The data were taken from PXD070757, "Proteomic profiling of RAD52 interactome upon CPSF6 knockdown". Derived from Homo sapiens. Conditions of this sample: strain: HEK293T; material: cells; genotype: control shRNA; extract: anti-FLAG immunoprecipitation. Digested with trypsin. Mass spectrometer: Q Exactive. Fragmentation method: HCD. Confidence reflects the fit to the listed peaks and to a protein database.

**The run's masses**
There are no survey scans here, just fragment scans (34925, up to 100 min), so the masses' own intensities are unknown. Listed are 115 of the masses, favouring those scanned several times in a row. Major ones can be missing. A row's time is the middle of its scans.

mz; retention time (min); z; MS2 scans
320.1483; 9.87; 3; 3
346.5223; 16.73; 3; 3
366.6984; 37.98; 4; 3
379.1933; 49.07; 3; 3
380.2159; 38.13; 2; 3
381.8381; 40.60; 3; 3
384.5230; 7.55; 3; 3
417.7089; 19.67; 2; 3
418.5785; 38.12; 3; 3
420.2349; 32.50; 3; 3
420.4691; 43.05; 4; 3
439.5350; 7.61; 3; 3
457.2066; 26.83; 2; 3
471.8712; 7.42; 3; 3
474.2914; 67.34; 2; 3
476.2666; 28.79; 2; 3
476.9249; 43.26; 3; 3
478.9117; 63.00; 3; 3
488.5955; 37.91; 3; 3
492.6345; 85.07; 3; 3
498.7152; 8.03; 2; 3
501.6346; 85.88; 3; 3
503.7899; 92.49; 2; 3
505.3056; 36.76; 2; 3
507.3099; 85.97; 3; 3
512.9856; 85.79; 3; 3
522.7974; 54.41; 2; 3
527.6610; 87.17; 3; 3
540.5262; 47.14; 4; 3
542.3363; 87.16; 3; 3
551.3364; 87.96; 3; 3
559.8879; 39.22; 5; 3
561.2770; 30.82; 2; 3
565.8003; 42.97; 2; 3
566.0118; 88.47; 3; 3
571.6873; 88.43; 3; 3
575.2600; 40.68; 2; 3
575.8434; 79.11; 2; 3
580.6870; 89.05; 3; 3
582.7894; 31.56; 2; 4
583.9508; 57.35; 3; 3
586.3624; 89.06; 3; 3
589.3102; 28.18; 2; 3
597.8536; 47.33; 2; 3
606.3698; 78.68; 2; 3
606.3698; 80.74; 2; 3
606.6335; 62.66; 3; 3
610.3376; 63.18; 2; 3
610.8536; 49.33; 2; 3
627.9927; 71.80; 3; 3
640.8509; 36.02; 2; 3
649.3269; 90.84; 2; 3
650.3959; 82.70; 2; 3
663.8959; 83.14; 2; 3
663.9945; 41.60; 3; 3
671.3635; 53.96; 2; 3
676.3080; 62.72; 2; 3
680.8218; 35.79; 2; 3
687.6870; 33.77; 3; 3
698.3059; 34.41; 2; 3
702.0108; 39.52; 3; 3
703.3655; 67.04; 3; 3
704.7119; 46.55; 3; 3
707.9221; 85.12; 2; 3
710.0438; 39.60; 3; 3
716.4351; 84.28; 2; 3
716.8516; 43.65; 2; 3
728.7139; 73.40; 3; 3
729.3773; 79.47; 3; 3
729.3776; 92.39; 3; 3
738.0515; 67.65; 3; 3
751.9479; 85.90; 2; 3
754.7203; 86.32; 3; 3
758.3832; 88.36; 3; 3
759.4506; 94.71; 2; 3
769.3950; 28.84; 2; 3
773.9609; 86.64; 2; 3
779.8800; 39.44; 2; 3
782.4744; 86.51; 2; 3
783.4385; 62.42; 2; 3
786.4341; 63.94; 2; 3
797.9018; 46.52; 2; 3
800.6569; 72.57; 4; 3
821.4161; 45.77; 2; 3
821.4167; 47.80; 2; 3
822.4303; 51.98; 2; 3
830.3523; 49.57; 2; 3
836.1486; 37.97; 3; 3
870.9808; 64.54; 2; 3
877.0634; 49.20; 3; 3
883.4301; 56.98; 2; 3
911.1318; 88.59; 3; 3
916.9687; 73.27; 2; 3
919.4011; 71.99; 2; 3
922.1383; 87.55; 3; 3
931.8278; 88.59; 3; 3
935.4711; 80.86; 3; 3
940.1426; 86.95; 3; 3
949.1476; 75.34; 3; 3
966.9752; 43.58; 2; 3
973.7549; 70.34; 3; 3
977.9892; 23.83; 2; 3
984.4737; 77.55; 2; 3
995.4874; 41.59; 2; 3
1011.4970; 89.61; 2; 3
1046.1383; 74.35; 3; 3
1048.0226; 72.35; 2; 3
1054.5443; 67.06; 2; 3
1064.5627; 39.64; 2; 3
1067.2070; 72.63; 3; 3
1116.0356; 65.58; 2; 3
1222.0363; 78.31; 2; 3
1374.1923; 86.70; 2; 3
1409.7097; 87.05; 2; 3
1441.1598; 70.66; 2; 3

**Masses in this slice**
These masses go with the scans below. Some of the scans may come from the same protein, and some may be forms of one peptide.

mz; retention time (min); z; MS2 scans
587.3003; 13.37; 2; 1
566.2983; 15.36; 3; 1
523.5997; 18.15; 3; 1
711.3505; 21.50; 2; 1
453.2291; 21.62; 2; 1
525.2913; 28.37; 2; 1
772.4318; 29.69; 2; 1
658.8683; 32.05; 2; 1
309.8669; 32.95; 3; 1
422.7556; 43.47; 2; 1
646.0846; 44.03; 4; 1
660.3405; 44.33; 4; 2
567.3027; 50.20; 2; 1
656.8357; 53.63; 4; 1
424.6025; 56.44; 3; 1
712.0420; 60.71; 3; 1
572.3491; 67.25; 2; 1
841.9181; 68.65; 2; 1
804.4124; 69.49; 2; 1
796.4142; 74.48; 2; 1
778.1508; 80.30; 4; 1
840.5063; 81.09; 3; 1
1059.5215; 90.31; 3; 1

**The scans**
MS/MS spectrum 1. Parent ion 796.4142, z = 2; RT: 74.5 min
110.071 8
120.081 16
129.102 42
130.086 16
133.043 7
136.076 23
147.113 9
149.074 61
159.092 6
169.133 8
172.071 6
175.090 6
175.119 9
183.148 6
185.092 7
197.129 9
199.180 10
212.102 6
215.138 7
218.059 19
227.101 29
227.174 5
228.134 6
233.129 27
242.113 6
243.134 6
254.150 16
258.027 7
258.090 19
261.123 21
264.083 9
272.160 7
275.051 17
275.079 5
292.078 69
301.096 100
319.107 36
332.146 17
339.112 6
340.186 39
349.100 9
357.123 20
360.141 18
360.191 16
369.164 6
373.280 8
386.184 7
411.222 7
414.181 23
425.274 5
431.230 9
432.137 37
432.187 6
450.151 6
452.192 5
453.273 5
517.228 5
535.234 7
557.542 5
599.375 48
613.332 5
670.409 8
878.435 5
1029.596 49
What each peak is: 129.102 [y(1)-H2O], 130.086 [y(1)-NH3], 133.043 [Imm-C(cam)], 136.076 [Imm-Y], 147.113 [y(1)], 254.150 [GTL-H2O internal], 264.083 [a(2)], 272.160 [GTL internal], 292.078 [b(2)], 301.096 [C(cam)GT-H2O internal], 319.107 [C(cam)GT internal], 340.186 [PEL internal], 349.100 [b(3)], 360.191 [PYV internal], 373.280 [y(3)], 411.222 [APEL internal], 431.230 [PYVA internal], 432.137 [b(4)-H2O], 450.151 [b(4)], 453.273 [PELL internal], 599.375 [y(5)], 670.409 [y(6)], 1029.596 [y(9)]
Candidate: MC(cam)GTLPYVAPELLK, confident, 99%

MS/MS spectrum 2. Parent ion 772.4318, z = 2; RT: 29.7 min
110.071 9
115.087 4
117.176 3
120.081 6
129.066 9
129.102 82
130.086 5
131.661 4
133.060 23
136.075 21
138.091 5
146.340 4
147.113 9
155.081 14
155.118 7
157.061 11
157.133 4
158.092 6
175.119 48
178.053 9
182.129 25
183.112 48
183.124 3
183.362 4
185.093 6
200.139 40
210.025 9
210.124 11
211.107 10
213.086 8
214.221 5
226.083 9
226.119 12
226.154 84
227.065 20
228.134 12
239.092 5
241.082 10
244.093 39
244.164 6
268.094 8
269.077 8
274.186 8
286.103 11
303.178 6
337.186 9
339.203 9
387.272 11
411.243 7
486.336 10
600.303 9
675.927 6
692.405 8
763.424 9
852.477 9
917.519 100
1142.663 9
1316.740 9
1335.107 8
What each peak is: 136.075 [Imm-Y], 158.092 [y(1)-NH3], 175.119 [y(1)], 200.139 [a(2)], 210.124 [b(2)-H2O], 211.107 [b(2)-NH3], 228.134 [b(2)], 303.178 [y(3)], 339.203 [PQI internal], 692.405 [y(6)], 763.424 [parent-H2O(2+)], 917.519 [y(8)], 1142.663 [y(10)], 1316.740 [y(12)]
Candidate: QVSSPKPQIIYGAR, fairly confident, 90%

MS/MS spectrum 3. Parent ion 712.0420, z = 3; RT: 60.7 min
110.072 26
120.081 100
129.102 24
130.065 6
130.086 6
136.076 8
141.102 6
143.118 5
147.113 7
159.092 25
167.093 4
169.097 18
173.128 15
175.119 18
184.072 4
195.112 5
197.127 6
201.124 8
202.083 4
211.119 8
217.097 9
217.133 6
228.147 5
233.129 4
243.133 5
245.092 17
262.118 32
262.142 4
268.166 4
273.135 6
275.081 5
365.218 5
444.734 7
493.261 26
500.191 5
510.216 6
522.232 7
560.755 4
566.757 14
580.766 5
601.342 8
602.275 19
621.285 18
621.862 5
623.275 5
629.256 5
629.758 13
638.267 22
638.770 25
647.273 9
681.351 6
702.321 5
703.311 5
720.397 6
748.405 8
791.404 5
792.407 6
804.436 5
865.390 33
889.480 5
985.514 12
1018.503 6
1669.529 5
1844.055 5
What each peak is: 120.081 [Imm-F], 129.102 [y(1)-H2O], 130.086 [y(1)-NH3], 136.076 [Imm-Y], 147.113 [y(1)], 211.119 [b(2)-NH3], 228.147 [b(2)], 268.166 [PAV internal], 365.218 [PPAV internal], 444.734 [y(9)(2+)], 493.261 [y(10)(2+)], 522.232 [y(5)], 601.342 [b(5)], 748.405 [b(6)], 791.404 [y(8)], 985.514 [y(10)], 1018.503 [b(9)-H2O]
Candidate: ARPYLFSNSLPPAVVGC(cam)ASK, fairly confident, 90%

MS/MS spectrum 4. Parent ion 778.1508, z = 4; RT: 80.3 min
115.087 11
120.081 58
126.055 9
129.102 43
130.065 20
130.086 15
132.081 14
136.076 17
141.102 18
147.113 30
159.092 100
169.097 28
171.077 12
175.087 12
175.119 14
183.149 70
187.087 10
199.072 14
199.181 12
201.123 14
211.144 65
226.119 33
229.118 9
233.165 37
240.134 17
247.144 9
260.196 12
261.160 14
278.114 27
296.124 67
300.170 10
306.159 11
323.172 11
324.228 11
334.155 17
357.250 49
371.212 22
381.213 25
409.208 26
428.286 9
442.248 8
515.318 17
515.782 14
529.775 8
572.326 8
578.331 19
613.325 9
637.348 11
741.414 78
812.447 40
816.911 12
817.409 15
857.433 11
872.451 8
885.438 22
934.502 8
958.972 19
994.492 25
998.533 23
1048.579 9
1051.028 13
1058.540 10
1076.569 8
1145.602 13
What each peak is: 120.081 [Imm-F], 175.119 [y(1)], 199.072 [b(2)-H2O], 240.134 [PAA internal], 296.124 [b(3)-H2O], 324.228 [PLL internal], 409.208 [b(4)-H2O], 637.348 [b(6)], 816.911 [y(14)(2+)], 817.409 [y(14)(2+) iso1], 857.433 [y(23)(3+)], 885.438 [y(15)(2+)], 958.972 [y(16)(2+)], 994.492 [y(17)(2+)], 1051.028 [y(18)(2+)]
Candidate: ESPLLPAATELAFHTVNC(cam)SALNAEELRR, fairly confident, 90%
Looks chimeric with: ESKKEDLVFIFWAPESAPLK (3+), giving 147.113 [y(1)], 260.196 [y(2)], 357.250 [y(3)], 428.286 [y(4)], 515.318 [y(5)], 741.414 [y(7)], 812.447 [y(8)], 998.533 [y(9)], 1076.569 [b(9)], 1145.602 [y(10)]

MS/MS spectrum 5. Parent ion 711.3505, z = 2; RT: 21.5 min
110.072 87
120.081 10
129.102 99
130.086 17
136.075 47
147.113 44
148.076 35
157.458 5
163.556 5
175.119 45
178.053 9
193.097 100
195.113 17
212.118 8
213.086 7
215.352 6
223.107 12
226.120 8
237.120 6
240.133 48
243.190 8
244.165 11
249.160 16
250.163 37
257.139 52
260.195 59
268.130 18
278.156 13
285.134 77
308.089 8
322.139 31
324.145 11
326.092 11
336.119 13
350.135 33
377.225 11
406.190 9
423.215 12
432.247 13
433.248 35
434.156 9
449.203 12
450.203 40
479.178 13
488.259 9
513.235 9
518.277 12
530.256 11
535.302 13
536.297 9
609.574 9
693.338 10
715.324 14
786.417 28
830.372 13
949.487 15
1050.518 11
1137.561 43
What each peak is: 110.072 [Imm-H], 120.081 [Imm-F], 136.075 [Imm-Y], 175.119 [y(1)], 257.139 [a(2)], 285.134 [b(2)], 322.139 [TYG internal], 488.259 [y(4)], 786.417 [y(8)], 949.487 [y(9)], 1050.518 [y(10)], 1137.561 [y(11)]
Candidate: HFSTYGAAVAQNR, confident, 99%

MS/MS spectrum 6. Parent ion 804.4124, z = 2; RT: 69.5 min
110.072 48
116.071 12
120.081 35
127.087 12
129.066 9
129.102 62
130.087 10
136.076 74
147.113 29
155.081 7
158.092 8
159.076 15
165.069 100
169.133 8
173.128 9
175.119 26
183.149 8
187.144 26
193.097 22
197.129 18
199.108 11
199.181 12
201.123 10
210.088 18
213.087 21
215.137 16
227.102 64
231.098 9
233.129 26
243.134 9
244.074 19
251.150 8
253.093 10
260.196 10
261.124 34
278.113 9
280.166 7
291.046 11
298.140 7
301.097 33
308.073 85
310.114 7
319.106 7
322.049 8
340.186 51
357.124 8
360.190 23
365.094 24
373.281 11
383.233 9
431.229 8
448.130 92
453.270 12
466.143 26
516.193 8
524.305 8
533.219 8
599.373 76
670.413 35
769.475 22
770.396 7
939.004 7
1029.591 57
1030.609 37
Relative to scan 1, the neutral mass is about 16.00 Da heavier. The peaks in common include scan 1's y(1), y(3), y(5), y(6) and y(9). Moved by the same mass: that scan's b(2) to 308.073, b(3) to 365.094, b(4) to 466.143.
What each peak is: 129.102 [y(1)-H2O], 130.087 [y(1)-NH3], 136.076 [Imm-Y], 147.113 [y(1)], 244.074 [b(2)-CH4SO], 260.196 [y(2)], 298.140 [APE internal], 301.097 [b(3)-CH4SO], 308.073 [b(2)], 319.106 [C(cam)GT internal], 340.186 [PEL internal], 360.190 [PYV internal], 365.094 [b(3)], 373.281 [y(3)], 431.229 [PYVA internal], 448.130 [b(4)-H2O], 453.270 [PELL internal], 466.143 [b(4)], 599.373 [y(5)], 670.413 [y(6)], 769.475 [y(7)], 1029.591 [y(9)]
Candidate: M(ox)C(cam)GTLPYVAPELLK, confident, 99%

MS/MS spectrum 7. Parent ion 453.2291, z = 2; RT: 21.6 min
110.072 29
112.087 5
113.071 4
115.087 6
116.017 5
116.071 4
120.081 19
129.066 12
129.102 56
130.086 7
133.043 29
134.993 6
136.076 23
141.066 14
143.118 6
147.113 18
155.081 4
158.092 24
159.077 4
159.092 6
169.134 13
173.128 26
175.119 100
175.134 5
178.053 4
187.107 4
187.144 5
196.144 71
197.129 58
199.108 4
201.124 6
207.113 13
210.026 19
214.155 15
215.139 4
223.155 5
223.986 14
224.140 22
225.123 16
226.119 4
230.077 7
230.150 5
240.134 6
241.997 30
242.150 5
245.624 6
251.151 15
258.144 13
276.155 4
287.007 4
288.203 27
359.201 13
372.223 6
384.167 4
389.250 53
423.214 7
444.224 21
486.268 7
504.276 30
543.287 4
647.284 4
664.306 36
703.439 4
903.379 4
What each peak is: 112.087 [Imm-R-NH3], 133.043 [Imm-C(cam)], 158.092 [y(1)-NH3], 175.119 [y(1)], 214.155 [a(2)], 224.140 [b(2)-H2O], 225.123 [b(2)-NH3], 242.150 [b(2)], 288.203 [y(2)], 372.223 [y(3)-NH3], 384.167 [b(3)-H2O], 389.250 [y(3)], 444.224 [parent-H2O(2+)], 486.268 [y(4)-H2O], 504.276 [y(4)], 647.284 [y(5)-NH3], 664.306 [y(5)]
Candidate: QLC(cam)DTLR, confident, 99%

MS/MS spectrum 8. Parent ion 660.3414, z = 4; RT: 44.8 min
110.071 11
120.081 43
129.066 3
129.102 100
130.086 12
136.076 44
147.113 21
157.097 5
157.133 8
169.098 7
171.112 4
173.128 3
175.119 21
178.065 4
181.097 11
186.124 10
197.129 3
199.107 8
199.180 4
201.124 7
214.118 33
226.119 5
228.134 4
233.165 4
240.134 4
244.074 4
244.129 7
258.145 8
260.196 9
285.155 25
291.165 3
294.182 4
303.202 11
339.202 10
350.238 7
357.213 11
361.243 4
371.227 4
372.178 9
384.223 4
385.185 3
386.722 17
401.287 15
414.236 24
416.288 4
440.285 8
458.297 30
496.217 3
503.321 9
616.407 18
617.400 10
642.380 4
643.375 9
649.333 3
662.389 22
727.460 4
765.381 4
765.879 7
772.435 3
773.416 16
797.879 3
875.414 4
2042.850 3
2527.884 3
What each peak is: 110.071 [Imm-H], 120.081 [Imm-F], 129.066 [GA internal], 129.102 [a(1)], 130.086 [y(1)-NH3], 136.076 [Imm-Y], 147.113 [y(1)], 157.097 [b(1)], 171.112 [AV internal], 173.128 [SL-CO internal], 181.097 [PT-H2O internal], 186.124 [a(2)], 199.107 [PT internal], 201.124 [SL internal], 214.118 [b(2)], 228.134 [VQ internal], 240.134 [SLG-H2O internal], 244.129 [DK internal], 258.145 [SLG internal], 260.196 [y(2)], 285.155 [b(3)], 294.182 [y(5)-H2O(2+)], 361.243 [y(3)], 384.223 [b(4)], 386.722 [y(7)-H2O(2+)], 440.285 [y(4)-H2O], 458.297 [y(4)], 662.389 [y(6)], 765.381 [b(15)(2+)], 765.879 [b(15)(2+) iso1], 772.435 [y(7)-H2O], 773.416 [y(7)-NH3], 875.414 [b(17)(2+)]
Candidate: (cam)-VGAVDADKHHSLGGQYGVQGFPTIK, tentative, 40%

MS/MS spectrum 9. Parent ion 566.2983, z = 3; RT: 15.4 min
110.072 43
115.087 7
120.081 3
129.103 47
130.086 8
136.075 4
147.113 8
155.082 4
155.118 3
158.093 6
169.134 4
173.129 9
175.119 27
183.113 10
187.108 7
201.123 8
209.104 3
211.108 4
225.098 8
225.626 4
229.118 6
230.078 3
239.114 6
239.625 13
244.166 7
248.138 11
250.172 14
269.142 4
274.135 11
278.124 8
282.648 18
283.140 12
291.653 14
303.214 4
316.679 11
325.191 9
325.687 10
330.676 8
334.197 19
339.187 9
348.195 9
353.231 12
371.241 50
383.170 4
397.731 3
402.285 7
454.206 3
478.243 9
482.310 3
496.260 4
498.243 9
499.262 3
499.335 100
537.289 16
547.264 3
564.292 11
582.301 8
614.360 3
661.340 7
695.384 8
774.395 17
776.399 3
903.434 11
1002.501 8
What each peak is: 110.072 [Imm-H], 129.103 [y(1)-H2O], 130.086 [y(1)-NH3], 147.113 [y(1)], 173.129 [SI-CO internal], 183.113 [b(2)-NH3], 201.123 [SI internal], 209.104 [AH internal], 211.108 [VE-H2O internal], 225.098 [HS internal], 229.118 [VE internal], 239.625 [b(5)-NH3(2+)], 248.138 [b(5)(2+)], 250.172 [y(4)(2+)], 282.648 [b(6)-H2O(2+)], 283.140 [b(6)-NH3(2+)], 291.653 [b(6)(2+)], 303.214 [y(2)], 339.187 [b(7)-H2O(2+)], 348.195 [b(7)(2+)], 353.231 [PVR internal], 383.170 [SAHS internal], 397.731 [b(8)(2+)], 402.285 [y(3)], 478.243 [b(5)-NH3], 482.310 [y(4)-NH3], 499.335 [y(4)], 564.292 [b(6)-H2O], 582.301 [b(6)], 614.360 [y(5)], 661.340 [y(11)-H2O(2+)], 695.384 [b(7)], 774.395 [y(6)], 903.434 [y(7)], 1002.501 [y(8)]
Candidate: KASAHSIVEC(cam)DPVRK, confident, 99%

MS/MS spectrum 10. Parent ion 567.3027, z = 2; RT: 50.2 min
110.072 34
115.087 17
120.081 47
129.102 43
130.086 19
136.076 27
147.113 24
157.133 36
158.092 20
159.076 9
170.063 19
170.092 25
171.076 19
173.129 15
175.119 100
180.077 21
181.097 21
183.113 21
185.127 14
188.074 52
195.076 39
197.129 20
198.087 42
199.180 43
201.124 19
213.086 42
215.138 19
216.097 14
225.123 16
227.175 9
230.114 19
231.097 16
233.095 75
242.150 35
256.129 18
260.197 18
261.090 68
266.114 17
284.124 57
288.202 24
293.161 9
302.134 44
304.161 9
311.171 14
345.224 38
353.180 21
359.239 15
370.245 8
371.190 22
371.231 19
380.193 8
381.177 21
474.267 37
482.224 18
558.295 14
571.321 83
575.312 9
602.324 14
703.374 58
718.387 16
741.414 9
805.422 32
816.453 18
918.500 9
What each peak is: 120.081 [Imm-F], 158.092 [y(1)-NH3], 175.119 [y(1)], 198.087 [b(2)-H2O], 216.097 [b(2)], 266.114 [PEG-H2O internal], 284.124 [PEG internal], 288.202 [y(2)], 311.171 [b(3)-H2O], 345.224 [y(3)], 474.267 [y(4)], 558.295 [parent-H2O(2+)], 571.321 [y(5)], 718.387 [y(6)], 805.422 [y(7)], 918.500 [y(8)]
Candidate: QSISFPEGLR, confident, 99%

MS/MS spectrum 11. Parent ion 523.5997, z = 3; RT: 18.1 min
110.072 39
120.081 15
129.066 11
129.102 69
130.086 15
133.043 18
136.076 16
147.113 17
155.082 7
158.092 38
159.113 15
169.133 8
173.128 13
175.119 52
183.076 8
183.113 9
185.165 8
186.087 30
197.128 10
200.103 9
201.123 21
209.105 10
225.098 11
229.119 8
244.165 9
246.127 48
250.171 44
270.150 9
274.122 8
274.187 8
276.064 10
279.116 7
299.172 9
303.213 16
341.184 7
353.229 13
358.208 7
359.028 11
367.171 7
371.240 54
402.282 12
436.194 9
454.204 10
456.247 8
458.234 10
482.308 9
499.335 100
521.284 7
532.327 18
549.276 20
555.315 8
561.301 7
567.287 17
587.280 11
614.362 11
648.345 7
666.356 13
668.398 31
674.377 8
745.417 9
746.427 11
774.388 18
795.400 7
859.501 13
Against scan 9, this peptide measures about 128.10 Da lighter. Shared peaks include scan 9's y(1), y(2), y(3), y(4), y(4)(2+), y(5) and y(6). Moved by the same mass: that scan's b(6) to 454.204 (b(5) here), b(7) to 567.287 (b(6) here).
What each peak is: 110.072 [Imm-H], 129.102 [y(1)-H2O], 130.086 [y(1)-NH3], 133.043 [Imm-C(cam)], 147.113 [y(1)], 250.171 [y(4)(2+)], 299.172 [y(5)-NH3(2+)], 303.213 [y(2)], 353.229 [PVR internal], 367.171 [b(4)], 402.282 [y(3)], 436.194 [b(5)-H2O], 454.204 [b(5)], 482.308 [y(4)-NH3], 499.335 [y(4)], 549.276 [b(6)-H2O], 567.287 [b(6)], 614.362 [y(5)], 648.345 [b(7)-H2O], 666.356 [b(7)], 774.388 [y(6)], 795.400 [b(8)]
Candidate: ASAHSIVEC(cam)DPVRK, confident, 99%

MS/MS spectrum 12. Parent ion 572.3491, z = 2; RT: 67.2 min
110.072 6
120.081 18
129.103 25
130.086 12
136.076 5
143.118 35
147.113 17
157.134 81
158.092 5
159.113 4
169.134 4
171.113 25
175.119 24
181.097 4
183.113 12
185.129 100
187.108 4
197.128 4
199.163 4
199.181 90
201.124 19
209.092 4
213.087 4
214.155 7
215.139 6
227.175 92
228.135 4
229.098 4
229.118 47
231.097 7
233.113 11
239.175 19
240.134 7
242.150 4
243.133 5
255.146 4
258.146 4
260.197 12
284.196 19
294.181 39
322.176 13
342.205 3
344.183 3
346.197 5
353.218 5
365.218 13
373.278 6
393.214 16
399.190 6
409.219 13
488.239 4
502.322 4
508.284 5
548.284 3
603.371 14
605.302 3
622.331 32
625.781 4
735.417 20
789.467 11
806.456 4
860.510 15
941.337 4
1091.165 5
What each peak is: 129.103 [y(1)-H2O], 130.086 [y(1)-NH3], 147.113 [y(1)], 157.134 [a(2)], 185.129 [b(2)], 240.134 [VAS-H2O internal], 242.150 [AVA internal], 258.146 [VAS internal], 260.197 [y(2)], 284.196 [b(3)], 344.183 [TEI internal], 373.278 [y(3)], 502.322 [y(4)], 603.371 [y(5)], 789.467 [y(7)], 860.510 [y(8)]
Candidate: LAVASVTEILK, fairly confident, 90%

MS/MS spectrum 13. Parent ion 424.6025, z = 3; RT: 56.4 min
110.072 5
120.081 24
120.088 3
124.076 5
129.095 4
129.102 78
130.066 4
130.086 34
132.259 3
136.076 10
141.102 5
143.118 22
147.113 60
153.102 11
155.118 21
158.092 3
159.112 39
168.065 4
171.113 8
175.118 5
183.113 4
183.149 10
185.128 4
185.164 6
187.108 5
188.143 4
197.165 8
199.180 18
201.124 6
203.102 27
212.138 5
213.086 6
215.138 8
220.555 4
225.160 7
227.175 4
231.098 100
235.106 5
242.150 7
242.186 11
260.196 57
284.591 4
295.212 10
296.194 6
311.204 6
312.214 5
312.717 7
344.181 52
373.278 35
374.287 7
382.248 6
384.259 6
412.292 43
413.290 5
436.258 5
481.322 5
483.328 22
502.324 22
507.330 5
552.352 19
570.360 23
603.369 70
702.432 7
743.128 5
Against scan 12, this peptide measures about 128.10 Da heavier. Recurring here: that scan's y(1), y(2), y(3), y(4) and y(5). Shifted by that mass: that scan's b(3) to 412.292 (b(4) here).
What each peak is: 129.102 [y(1)-H2O], 130.086 [y(1)-NH3], 143.118 [AV-CO internal], 147.113 [y(1)], 159.112 [SV-CO internal], 171.113 [AV internal], 183.113 [VT-H2O internal], 185.128 [LA internal], 187.108 [SV internal], 199.180 [IL-CO internal], 201.124 [VT internal], 203.102 [TE-CO internal], 213.086 [TE-H2O internal], 225.160 [b(2)-NH3], 227.175 [IL internal], 231.098 [TE internal], 242.150 [AVA internal], 242.186 [b(2)], 260.196 [y(2)], 295.212 [b(3)-H2O], 296.194 [b(3)-NH3], 344.181 [TEI internal], 373.278 [y(3)], 412.292 [b(4)], 483.328 [b(5)], 502.324 [y(4)], 552.352 [b(6)-H2O], 570.360 [b(6)], 603.369 [y(5)], 702.432 [y(6)]
Candidate: KLAVASVTEILK, confident, 99%

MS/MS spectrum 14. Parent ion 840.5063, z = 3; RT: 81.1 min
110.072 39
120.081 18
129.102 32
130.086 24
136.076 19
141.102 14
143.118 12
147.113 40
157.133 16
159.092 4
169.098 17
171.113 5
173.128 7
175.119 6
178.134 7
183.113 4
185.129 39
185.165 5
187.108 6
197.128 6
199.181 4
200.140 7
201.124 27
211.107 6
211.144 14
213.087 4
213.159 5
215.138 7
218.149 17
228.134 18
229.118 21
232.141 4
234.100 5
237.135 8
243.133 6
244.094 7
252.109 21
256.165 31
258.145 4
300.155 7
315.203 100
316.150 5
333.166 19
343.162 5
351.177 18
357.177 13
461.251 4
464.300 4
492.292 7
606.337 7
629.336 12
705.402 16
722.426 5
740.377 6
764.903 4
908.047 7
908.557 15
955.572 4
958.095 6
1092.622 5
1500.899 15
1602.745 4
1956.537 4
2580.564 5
What each peak is: 110.072 [Imm-H], 129.102 [y(1)-H2O], 130.086 [y(1)-NH3], 141.102 [PA-CO internal], 143.118 [AV-CO internal], 147.113 [y(1)], 157.133 [a(2)], 169.098 [PA internal], 171.113 [AV internal], 185.129 [b(2)], 185.165 [VL-CO internal], 187.108 [SV internal], 197.128 [VP internal], 200.140 [y(2)-H2O], 201.124 [y(2)-NH3], 211.144 [PL internal], 213.087 [DP internal], 213.159 [VL internal], 218.149 [y(2)], 229.118 [LD internal], 237.135 [VH internal], 252.109 [HN internal], 256.165 [b(3)], 315.203 [y(3)], 351.177 [VHN internal], 464.300 [a(5)], 492.292 [b(5)], 606.337 [b(6)], 705.402 [b(7)], 1500.899 [y(14)-NH3]
Candidate: IAAVHNVPLSVLIRPLPSVLDPAK, fairly confident, 90%

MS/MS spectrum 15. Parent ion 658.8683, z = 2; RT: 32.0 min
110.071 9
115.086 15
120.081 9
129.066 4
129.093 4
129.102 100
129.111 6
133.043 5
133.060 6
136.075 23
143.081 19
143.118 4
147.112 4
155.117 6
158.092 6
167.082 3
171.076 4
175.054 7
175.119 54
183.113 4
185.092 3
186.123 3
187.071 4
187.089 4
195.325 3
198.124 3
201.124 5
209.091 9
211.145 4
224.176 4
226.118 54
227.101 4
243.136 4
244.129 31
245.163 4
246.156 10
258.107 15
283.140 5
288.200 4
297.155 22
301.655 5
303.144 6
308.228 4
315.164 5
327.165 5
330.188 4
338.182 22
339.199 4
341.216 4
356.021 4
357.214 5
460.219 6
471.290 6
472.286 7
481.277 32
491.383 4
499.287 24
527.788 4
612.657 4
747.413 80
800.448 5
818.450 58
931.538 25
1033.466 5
What each peak is: 115.086 [a(2)], 136.075 [Imm-Y], 143.081 [b(2)], 158.092 [y(1)-NH3], 175.119 [y(1)], 187.071 [AD internal], 244.129 [DK internal], 258.107 [b(3)], 288.200 [y(2)], 297.155 [PAQ internal], 315.164 [ADK internal], 357.214 [DKL internal], 460.219 [PAQY internal], 471.290 [a(5)], 481.277 [b(5)-H2O], 499.287 [b(5)], 747.413 [y(6)], 818.450 [y(7)], 931.538 [y(8)]
Candidate: AADKLAPAQYIR, confident, 99%

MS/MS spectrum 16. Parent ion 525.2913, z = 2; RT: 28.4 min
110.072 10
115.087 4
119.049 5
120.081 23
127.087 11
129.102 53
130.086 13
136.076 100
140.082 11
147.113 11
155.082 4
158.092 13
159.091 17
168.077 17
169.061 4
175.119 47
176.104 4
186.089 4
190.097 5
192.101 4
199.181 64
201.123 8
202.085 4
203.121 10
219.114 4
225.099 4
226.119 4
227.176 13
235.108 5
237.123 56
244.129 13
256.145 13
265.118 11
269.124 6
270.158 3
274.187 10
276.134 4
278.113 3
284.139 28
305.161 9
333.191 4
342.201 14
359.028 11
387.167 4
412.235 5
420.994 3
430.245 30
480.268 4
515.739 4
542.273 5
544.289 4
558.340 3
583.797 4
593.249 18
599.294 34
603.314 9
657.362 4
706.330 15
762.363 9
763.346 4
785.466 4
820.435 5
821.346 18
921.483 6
What each peak is: 129.102 [y(1)-H2O], 130.086 [y(1)-NH3], 136.076 [Imm-Y], 147.113 [y(1)], 159.091 [Imm-W], 333.191 [y(2)], 412.235 [y(3)-H2O], 430.245 [y(3)], 544.289 [y(4)], 603.314 [b(5)-NH3], 820.435 [y(6)], 921.483 [y(7)]
Candidate: KTYLNPWK, confident, 99%

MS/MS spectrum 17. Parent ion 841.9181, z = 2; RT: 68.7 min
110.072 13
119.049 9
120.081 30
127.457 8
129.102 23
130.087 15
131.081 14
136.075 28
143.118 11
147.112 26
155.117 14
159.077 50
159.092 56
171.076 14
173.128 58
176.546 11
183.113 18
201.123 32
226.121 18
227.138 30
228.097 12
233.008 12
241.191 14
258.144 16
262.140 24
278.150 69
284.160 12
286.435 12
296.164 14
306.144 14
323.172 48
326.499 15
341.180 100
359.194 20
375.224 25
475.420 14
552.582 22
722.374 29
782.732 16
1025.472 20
What each peak is: 129.102 [y(1)-H2O], 130.087 [y(1)-NH3], 131.081 [a(2)], 136.075 [Imm-Y], 147.112 [y(1)], 159.077 [b(2)], 159.092 [Imm-W], 173.128 [LS-CO internal], 183.113 [LS-H2O internal], 201.123 [LS internal], 258.144 [GLS internal], 262.140 [y(2)], 341.180 [b(4)-H2O], 359.194 [b(4)], 375.224 [y(3)], 722.374 [y(6)], 1025.472 [y(9)]
Candidate: TGLSLWDTSPSYIDK, confident, 99%

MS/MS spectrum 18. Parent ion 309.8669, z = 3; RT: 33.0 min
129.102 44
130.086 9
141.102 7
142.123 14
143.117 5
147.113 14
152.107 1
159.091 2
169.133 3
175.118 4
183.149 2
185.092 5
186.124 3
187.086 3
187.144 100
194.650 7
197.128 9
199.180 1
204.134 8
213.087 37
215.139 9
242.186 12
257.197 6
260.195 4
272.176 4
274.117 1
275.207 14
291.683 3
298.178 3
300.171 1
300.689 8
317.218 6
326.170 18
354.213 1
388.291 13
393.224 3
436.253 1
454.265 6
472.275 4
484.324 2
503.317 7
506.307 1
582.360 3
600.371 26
What each peak is: 129.102 [y(1)-H2O], 130.086 [y(1)-NH3], 147.113 [y(1)], 185.092 [PD-CO internal], 187.144 [a(2)], 194.650 [y(3)(2+)], 197.128 [b(2)-H2O], 213.087 [PD internal], 215.139 [b(2)], 242.186 [IK internal], 257.197 [y(2)-H2O], 275.207 [y(2)], 291.683 [y(5)-H2O(2+)], 300.689 [y(5)(2+)], 326.170 [IPD internal], 388.291 [y(3)], 454.265 [PDIK internal], 503.317 [y(4)], 582.360 [y(5)-H2O], 600.371 [y(5)]
Candidate: ITIPDIKK, confident, 99%

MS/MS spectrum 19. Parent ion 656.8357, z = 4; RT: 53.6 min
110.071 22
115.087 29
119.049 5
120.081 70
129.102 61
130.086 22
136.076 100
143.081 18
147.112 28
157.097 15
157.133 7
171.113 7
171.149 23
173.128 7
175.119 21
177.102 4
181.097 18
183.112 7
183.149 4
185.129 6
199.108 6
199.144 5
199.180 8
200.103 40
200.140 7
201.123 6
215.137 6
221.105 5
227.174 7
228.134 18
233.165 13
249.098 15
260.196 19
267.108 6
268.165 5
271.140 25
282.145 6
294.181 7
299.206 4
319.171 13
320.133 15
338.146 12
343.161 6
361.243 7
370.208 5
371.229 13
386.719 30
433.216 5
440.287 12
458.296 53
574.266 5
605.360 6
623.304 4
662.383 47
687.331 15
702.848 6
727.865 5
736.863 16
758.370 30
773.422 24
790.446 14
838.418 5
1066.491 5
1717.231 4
What each peak is: 110.071 [Imm-H], 115.087 [a(1)], 120.081 [Imm-F], 129.102 [y(1)-H2O], 130.086 [y(1)-NH3], 136.076 [Imm-Y], 143.081 [b(1)], 147.112 [y(1)], 157.097 [GV internal], 171.113 [AV internal], 173.128 [SL-CO internal], 181.097 [PT-H2O internal], 183.112 [SL-H2O internal], 199.108 [PT internal], 200.103 [b(2)], 200.140 [VQ-CO internal], 201.123 [SL internal], 215.137 [TI internal], 228.134 [VQ internal], 260.196 [y(2)], 271.140 [b(3)], 294.181 [y(5)-H2O(2+)], 343.161 [GAVD internal], 361.243 [y(3)], 370.208 [b(4)], 386.719 [y(7)-H2O(2+)], 440.287 [y(4)-H2O], 458.296 [y(4)], 605.360 [y(5)], 662.383 [y(6)], 758.370 [b(15)(2+)], 773.422 [y(7)-NH3], 790.446 [y(7)]
Candidate: (carb)-VGAVDADKHHSLGGQYGVQGFPTIK, fairly confident, 85%

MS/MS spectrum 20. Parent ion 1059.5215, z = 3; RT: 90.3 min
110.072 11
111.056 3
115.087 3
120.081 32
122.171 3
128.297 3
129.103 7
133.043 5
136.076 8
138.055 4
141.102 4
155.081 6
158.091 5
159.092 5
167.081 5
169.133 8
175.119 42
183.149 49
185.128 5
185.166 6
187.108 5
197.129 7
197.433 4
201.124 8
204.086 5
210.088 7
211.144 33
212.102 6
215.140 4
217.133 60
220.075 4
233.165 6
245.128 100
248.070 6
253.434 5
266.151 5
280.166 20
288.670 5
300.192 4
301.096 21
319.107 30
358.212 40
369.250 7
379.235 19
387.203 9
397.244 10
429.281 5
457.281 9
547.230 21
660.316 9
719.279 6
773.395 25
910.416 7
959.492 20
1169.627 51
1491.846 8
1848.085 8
What each peak is: 110.072 [Imm-H], 120.081 [Imm-F], 133.043 [a(1)], 158.091 [y(1)-NH3], 175.119 [y(1)], 220.075 [a(2)], 248.070 [b(2)], 300.192 [LSV internal], 301.096 [b(3)-H2O], 319.107 [b(3)], 358.212 [PFI internal], 387.203 [y(3)], 397.244 [VPLS internal], 457.281 [VPFI internal], 547.230 [y(4)], 660.316 [y(5)], 773.395 [y(6)], 959.492 [y(8)], 1169.627 [y(10)]
Candidate: C(cam)SAFQDSSFHTPSVPFIVPLSVIIC(cam)PDR, fairly confident, 90%

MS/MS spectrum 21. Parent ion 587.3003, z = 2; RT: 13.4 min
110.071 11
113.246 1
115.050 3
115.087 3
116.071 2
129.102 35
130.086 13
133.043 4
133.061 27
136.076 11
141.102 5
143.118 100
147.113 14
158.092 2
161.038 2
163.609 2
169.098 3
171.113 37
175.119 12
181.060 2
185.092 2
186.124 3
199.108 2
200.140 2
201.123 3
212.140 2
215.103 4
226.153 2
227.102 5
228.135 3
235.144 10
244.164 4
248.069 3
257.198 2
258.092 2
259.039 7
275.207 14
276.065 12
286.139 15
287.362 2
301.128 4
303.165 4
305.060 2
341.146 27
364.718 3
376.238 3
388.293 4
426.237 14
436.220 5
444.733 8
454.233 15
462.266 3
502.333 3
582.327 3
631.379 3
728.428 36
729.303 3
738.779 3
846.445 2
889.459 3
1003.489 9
What each peak is: 129.102 [y(1)-H2O], 130.086 [y(1)-NH3], 133.043 [Imm-C(cam)], 143.118 [a(2)], 147.113 [y(1)], 171.113 [b(2)], 199.108 [PE-CO internal], 200.140 [NI-CO internal], 215.103 [VD internal], 227.102 [PE internal], 228.135 [NI internal], 248.069 [DC(cam)-CO internal], 257.198 [y(2)-H2O], 258.092 [C(cam)P internal], 275.207 [y(2)], 276.065 [DC(cam) internal], 286.139 [b(3)], 341.146 [PEN internal], 364.718 [y(6)(2+)], 388.293 [y(3)], 436.220 [y(7)-NH3(2+)], 444.733 [y(7)(2+)], 502.333 [y(4)], 582.327 [PENIK internal], 631.379 [y(5)], 728.428 [y(6)], 1003.489 [y(8)]
Candidate: AVDC(cam)PENIKK, confident, 99%

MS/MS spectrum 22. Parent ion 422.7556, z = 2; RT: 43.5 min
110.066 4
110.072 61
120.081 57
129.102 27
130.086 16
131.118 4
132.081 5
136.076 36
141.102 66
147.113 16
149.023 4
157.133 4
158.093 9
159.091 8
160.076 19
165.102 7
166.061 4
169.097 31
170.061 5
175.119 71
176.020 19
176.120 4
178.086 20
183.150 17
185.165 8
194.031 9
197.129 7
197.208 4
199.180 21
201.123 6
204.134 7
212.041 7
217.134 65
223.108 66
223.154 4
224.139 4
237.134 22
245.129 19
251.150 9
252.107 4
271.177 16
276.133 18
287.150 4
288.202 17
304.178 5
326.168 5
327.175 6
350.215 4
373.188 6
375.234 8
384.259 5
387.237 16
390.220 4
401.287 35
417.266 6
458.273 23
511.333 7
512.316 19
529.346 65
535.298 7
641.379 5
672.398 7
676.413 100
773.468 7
What each peak is: 120.081 [Imm-F], 141.102 [a(2)], 158.093 [y(1)-NH3], 169.097 [b(2)], 175.119 [y(1)], 176.120 [y(1) iso1], 217.134 [PF-CO internal], 245.129 [PF internal], 271.177 [y(2)-NH3], 276.133 [FQ internal], 288.202 [y(2)], 373.188 [PFQ internal], 384.259 [y(3)-NH3], 387.237 [y(6)(2+)], 401.287 [y(3)], 511.333 [y(4)-H2O], 512.316 [y(4)-NH3], 529.346 [y(4)], 676.413 [y(5)], 773.468 [y(6)]
Candidate: APFQIIR, confident, 99%

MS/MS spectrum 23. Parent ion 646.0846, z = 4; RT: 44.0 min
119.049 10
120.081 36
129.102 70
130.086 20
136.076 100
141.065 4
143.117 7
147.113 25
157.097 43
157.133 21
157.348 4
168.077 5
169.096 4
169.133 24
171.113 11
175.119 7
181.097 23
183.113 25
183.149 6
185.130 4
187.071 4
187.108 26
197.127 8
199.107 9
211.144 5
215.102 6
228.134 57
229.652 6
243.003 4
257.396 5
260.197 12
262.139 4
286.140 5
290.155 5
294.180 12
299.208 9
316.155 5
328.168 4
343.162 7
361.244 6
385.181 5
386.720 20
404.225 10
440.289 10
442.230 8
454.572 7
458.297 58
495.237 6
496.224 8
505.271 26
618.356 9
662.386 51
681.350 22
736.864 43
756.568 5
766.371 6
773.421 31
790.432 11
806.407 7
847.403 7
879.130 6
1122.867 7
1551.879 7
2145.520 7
Against scan 19, this peptide measures about 43.00 Da lighter. The peaks in common include that scan's y(1), y(2), y(3), y(4) and y(6). Moved by the same mass, divided by the ion's charge: scan 19's b(2) to 157.097, b(3) to 228.134, b(15)(2+) to 736.864.
What each peak is: 120.081 [Imm-F], 129.102 [a(2)], 130.086 [y(1)-NH3], 136.076 [Imm-Y], 143.117 [AV-CO internal], 147.113 [y(1)], 157.097 [b(2)], 171.113 [AV internal], 181.097 [PT-H2O internal], 187.071 [DA internal], 187.108 [VD-CO internal], 199.107 [PT internal], 215.102 [VD internal], 228.134 [b(3)], 229.652 [y(4)(2+)], 260.197 [y(2)], 286.140 [AVD internal], 294.180 [y(5)-H2O(2+)], 343.162 [GAVD internal], 361.244 [y(3)], 386.720 [y(7)-H2O(2+)], 440.289 [y(4)-H2O], 442.230 [b(5)], 458.297 [y(4)], 662.386 [y(6)], 736.864 [b(15)(2+)], 773.421 [y(7)-NH3]
Candidate: VGAVDADKHHSLGGQYGVQGFPTIK, fairly confident, 90%

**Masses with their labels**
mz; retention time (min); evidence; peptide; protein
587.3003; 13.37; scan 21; AVDC(cam)PENIKK; CHEK1
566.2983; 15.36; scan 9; KASAHSIVEC(cam)DPVRK; KIF11
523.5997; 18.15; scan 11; ASAHSIVEC(cam)DPVRK; KIF11
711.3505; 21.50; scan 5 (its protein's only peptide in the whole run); HFSTYGAAVAQNR; HOXC6 (rests on one peptide)
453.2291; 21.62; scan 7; QLC(cam)DTLR; DNAJC13
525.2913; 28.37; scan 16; KTYLNPWK; CHEK1
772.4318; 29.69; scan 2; QVSSPKPQIIYGAR; TRIM5
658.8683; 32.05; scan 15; AADKLAPAQYIR; SNW1
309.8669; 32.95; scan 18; ITIPDIKK; CHEK1
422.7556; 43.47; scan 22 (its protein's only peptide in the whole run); APFQIIR; PTER (rests on one peptide)
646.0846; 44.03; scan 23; VGAVDADKHHSLGGQYGVQGFPTIK; PDIA6
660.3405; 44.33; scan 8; (cam)-VGAVDADKHHSLGGQYGVQGFPTIK (only a guess); PDIA6, if the peptide is right
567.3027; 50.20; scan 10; QSISFPEGLR; FARP2
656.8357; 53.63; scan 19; (carb)-VGAVDADKHHSLGGQYGVQGFPTIK; PDIA6
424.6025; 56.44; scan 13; KLAVASVTEILK; DNAJC13
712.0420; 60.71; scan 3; ARPYLFSNSLPPAVVGC(cam)ASK; GCAT
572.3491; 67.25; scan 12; LAVASVTEILK; DNAJC13
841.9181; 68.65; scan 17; TGLSLWDTSPSYIDK; CHEK1
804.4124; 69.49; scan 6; M(ox)C(cam)GTLPYVAPELLK; CHEK1
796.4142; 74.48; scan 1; MC(cam)GTLPYVAPELLK; CHEK1
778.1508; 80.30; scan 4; ESPLLPAATELAFHTVNC(cam)SALNAEELRR; DNAJC13
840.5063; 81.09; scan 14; IAAVHNVPLSVLIRPLPSVLDPAK; SRXN1
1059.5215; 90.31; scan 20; C(cam)SAFQDSSFHTPSVPFIVPLSVIIC(cam)PDR; TRIM5

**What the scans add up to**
- Scans 1, 6, 16, 17, 18 and 21: 5 peptides of Serine/threonine-protein kinase Chk1 (CHEK1, O14757). These scans cover residues 45-54, 167-180, 225-232, 254-261 and 323-337 of its 476 residues.
- Scans 2 and 20: 2 peptides of Tripartite motif-containing protein 5 (TRIM5, Q9C035). These scans cover residues 319-332 and 410-437 of its 493 residues.
- Scans 4, 7, 12 and 13: 4 peptides of DnaJ homolog subfamily C member 13 (DNAJC13, O75165). These scans cover residues 1260-1266, 1415-1442 and 1620-1631 of its 2243 residues.
- Scans 9 and 11: 2 peptides of Kinesin-like protein KIF11 (KIF11, P52732). These scans cover residues 34-48 of its 1056 residues.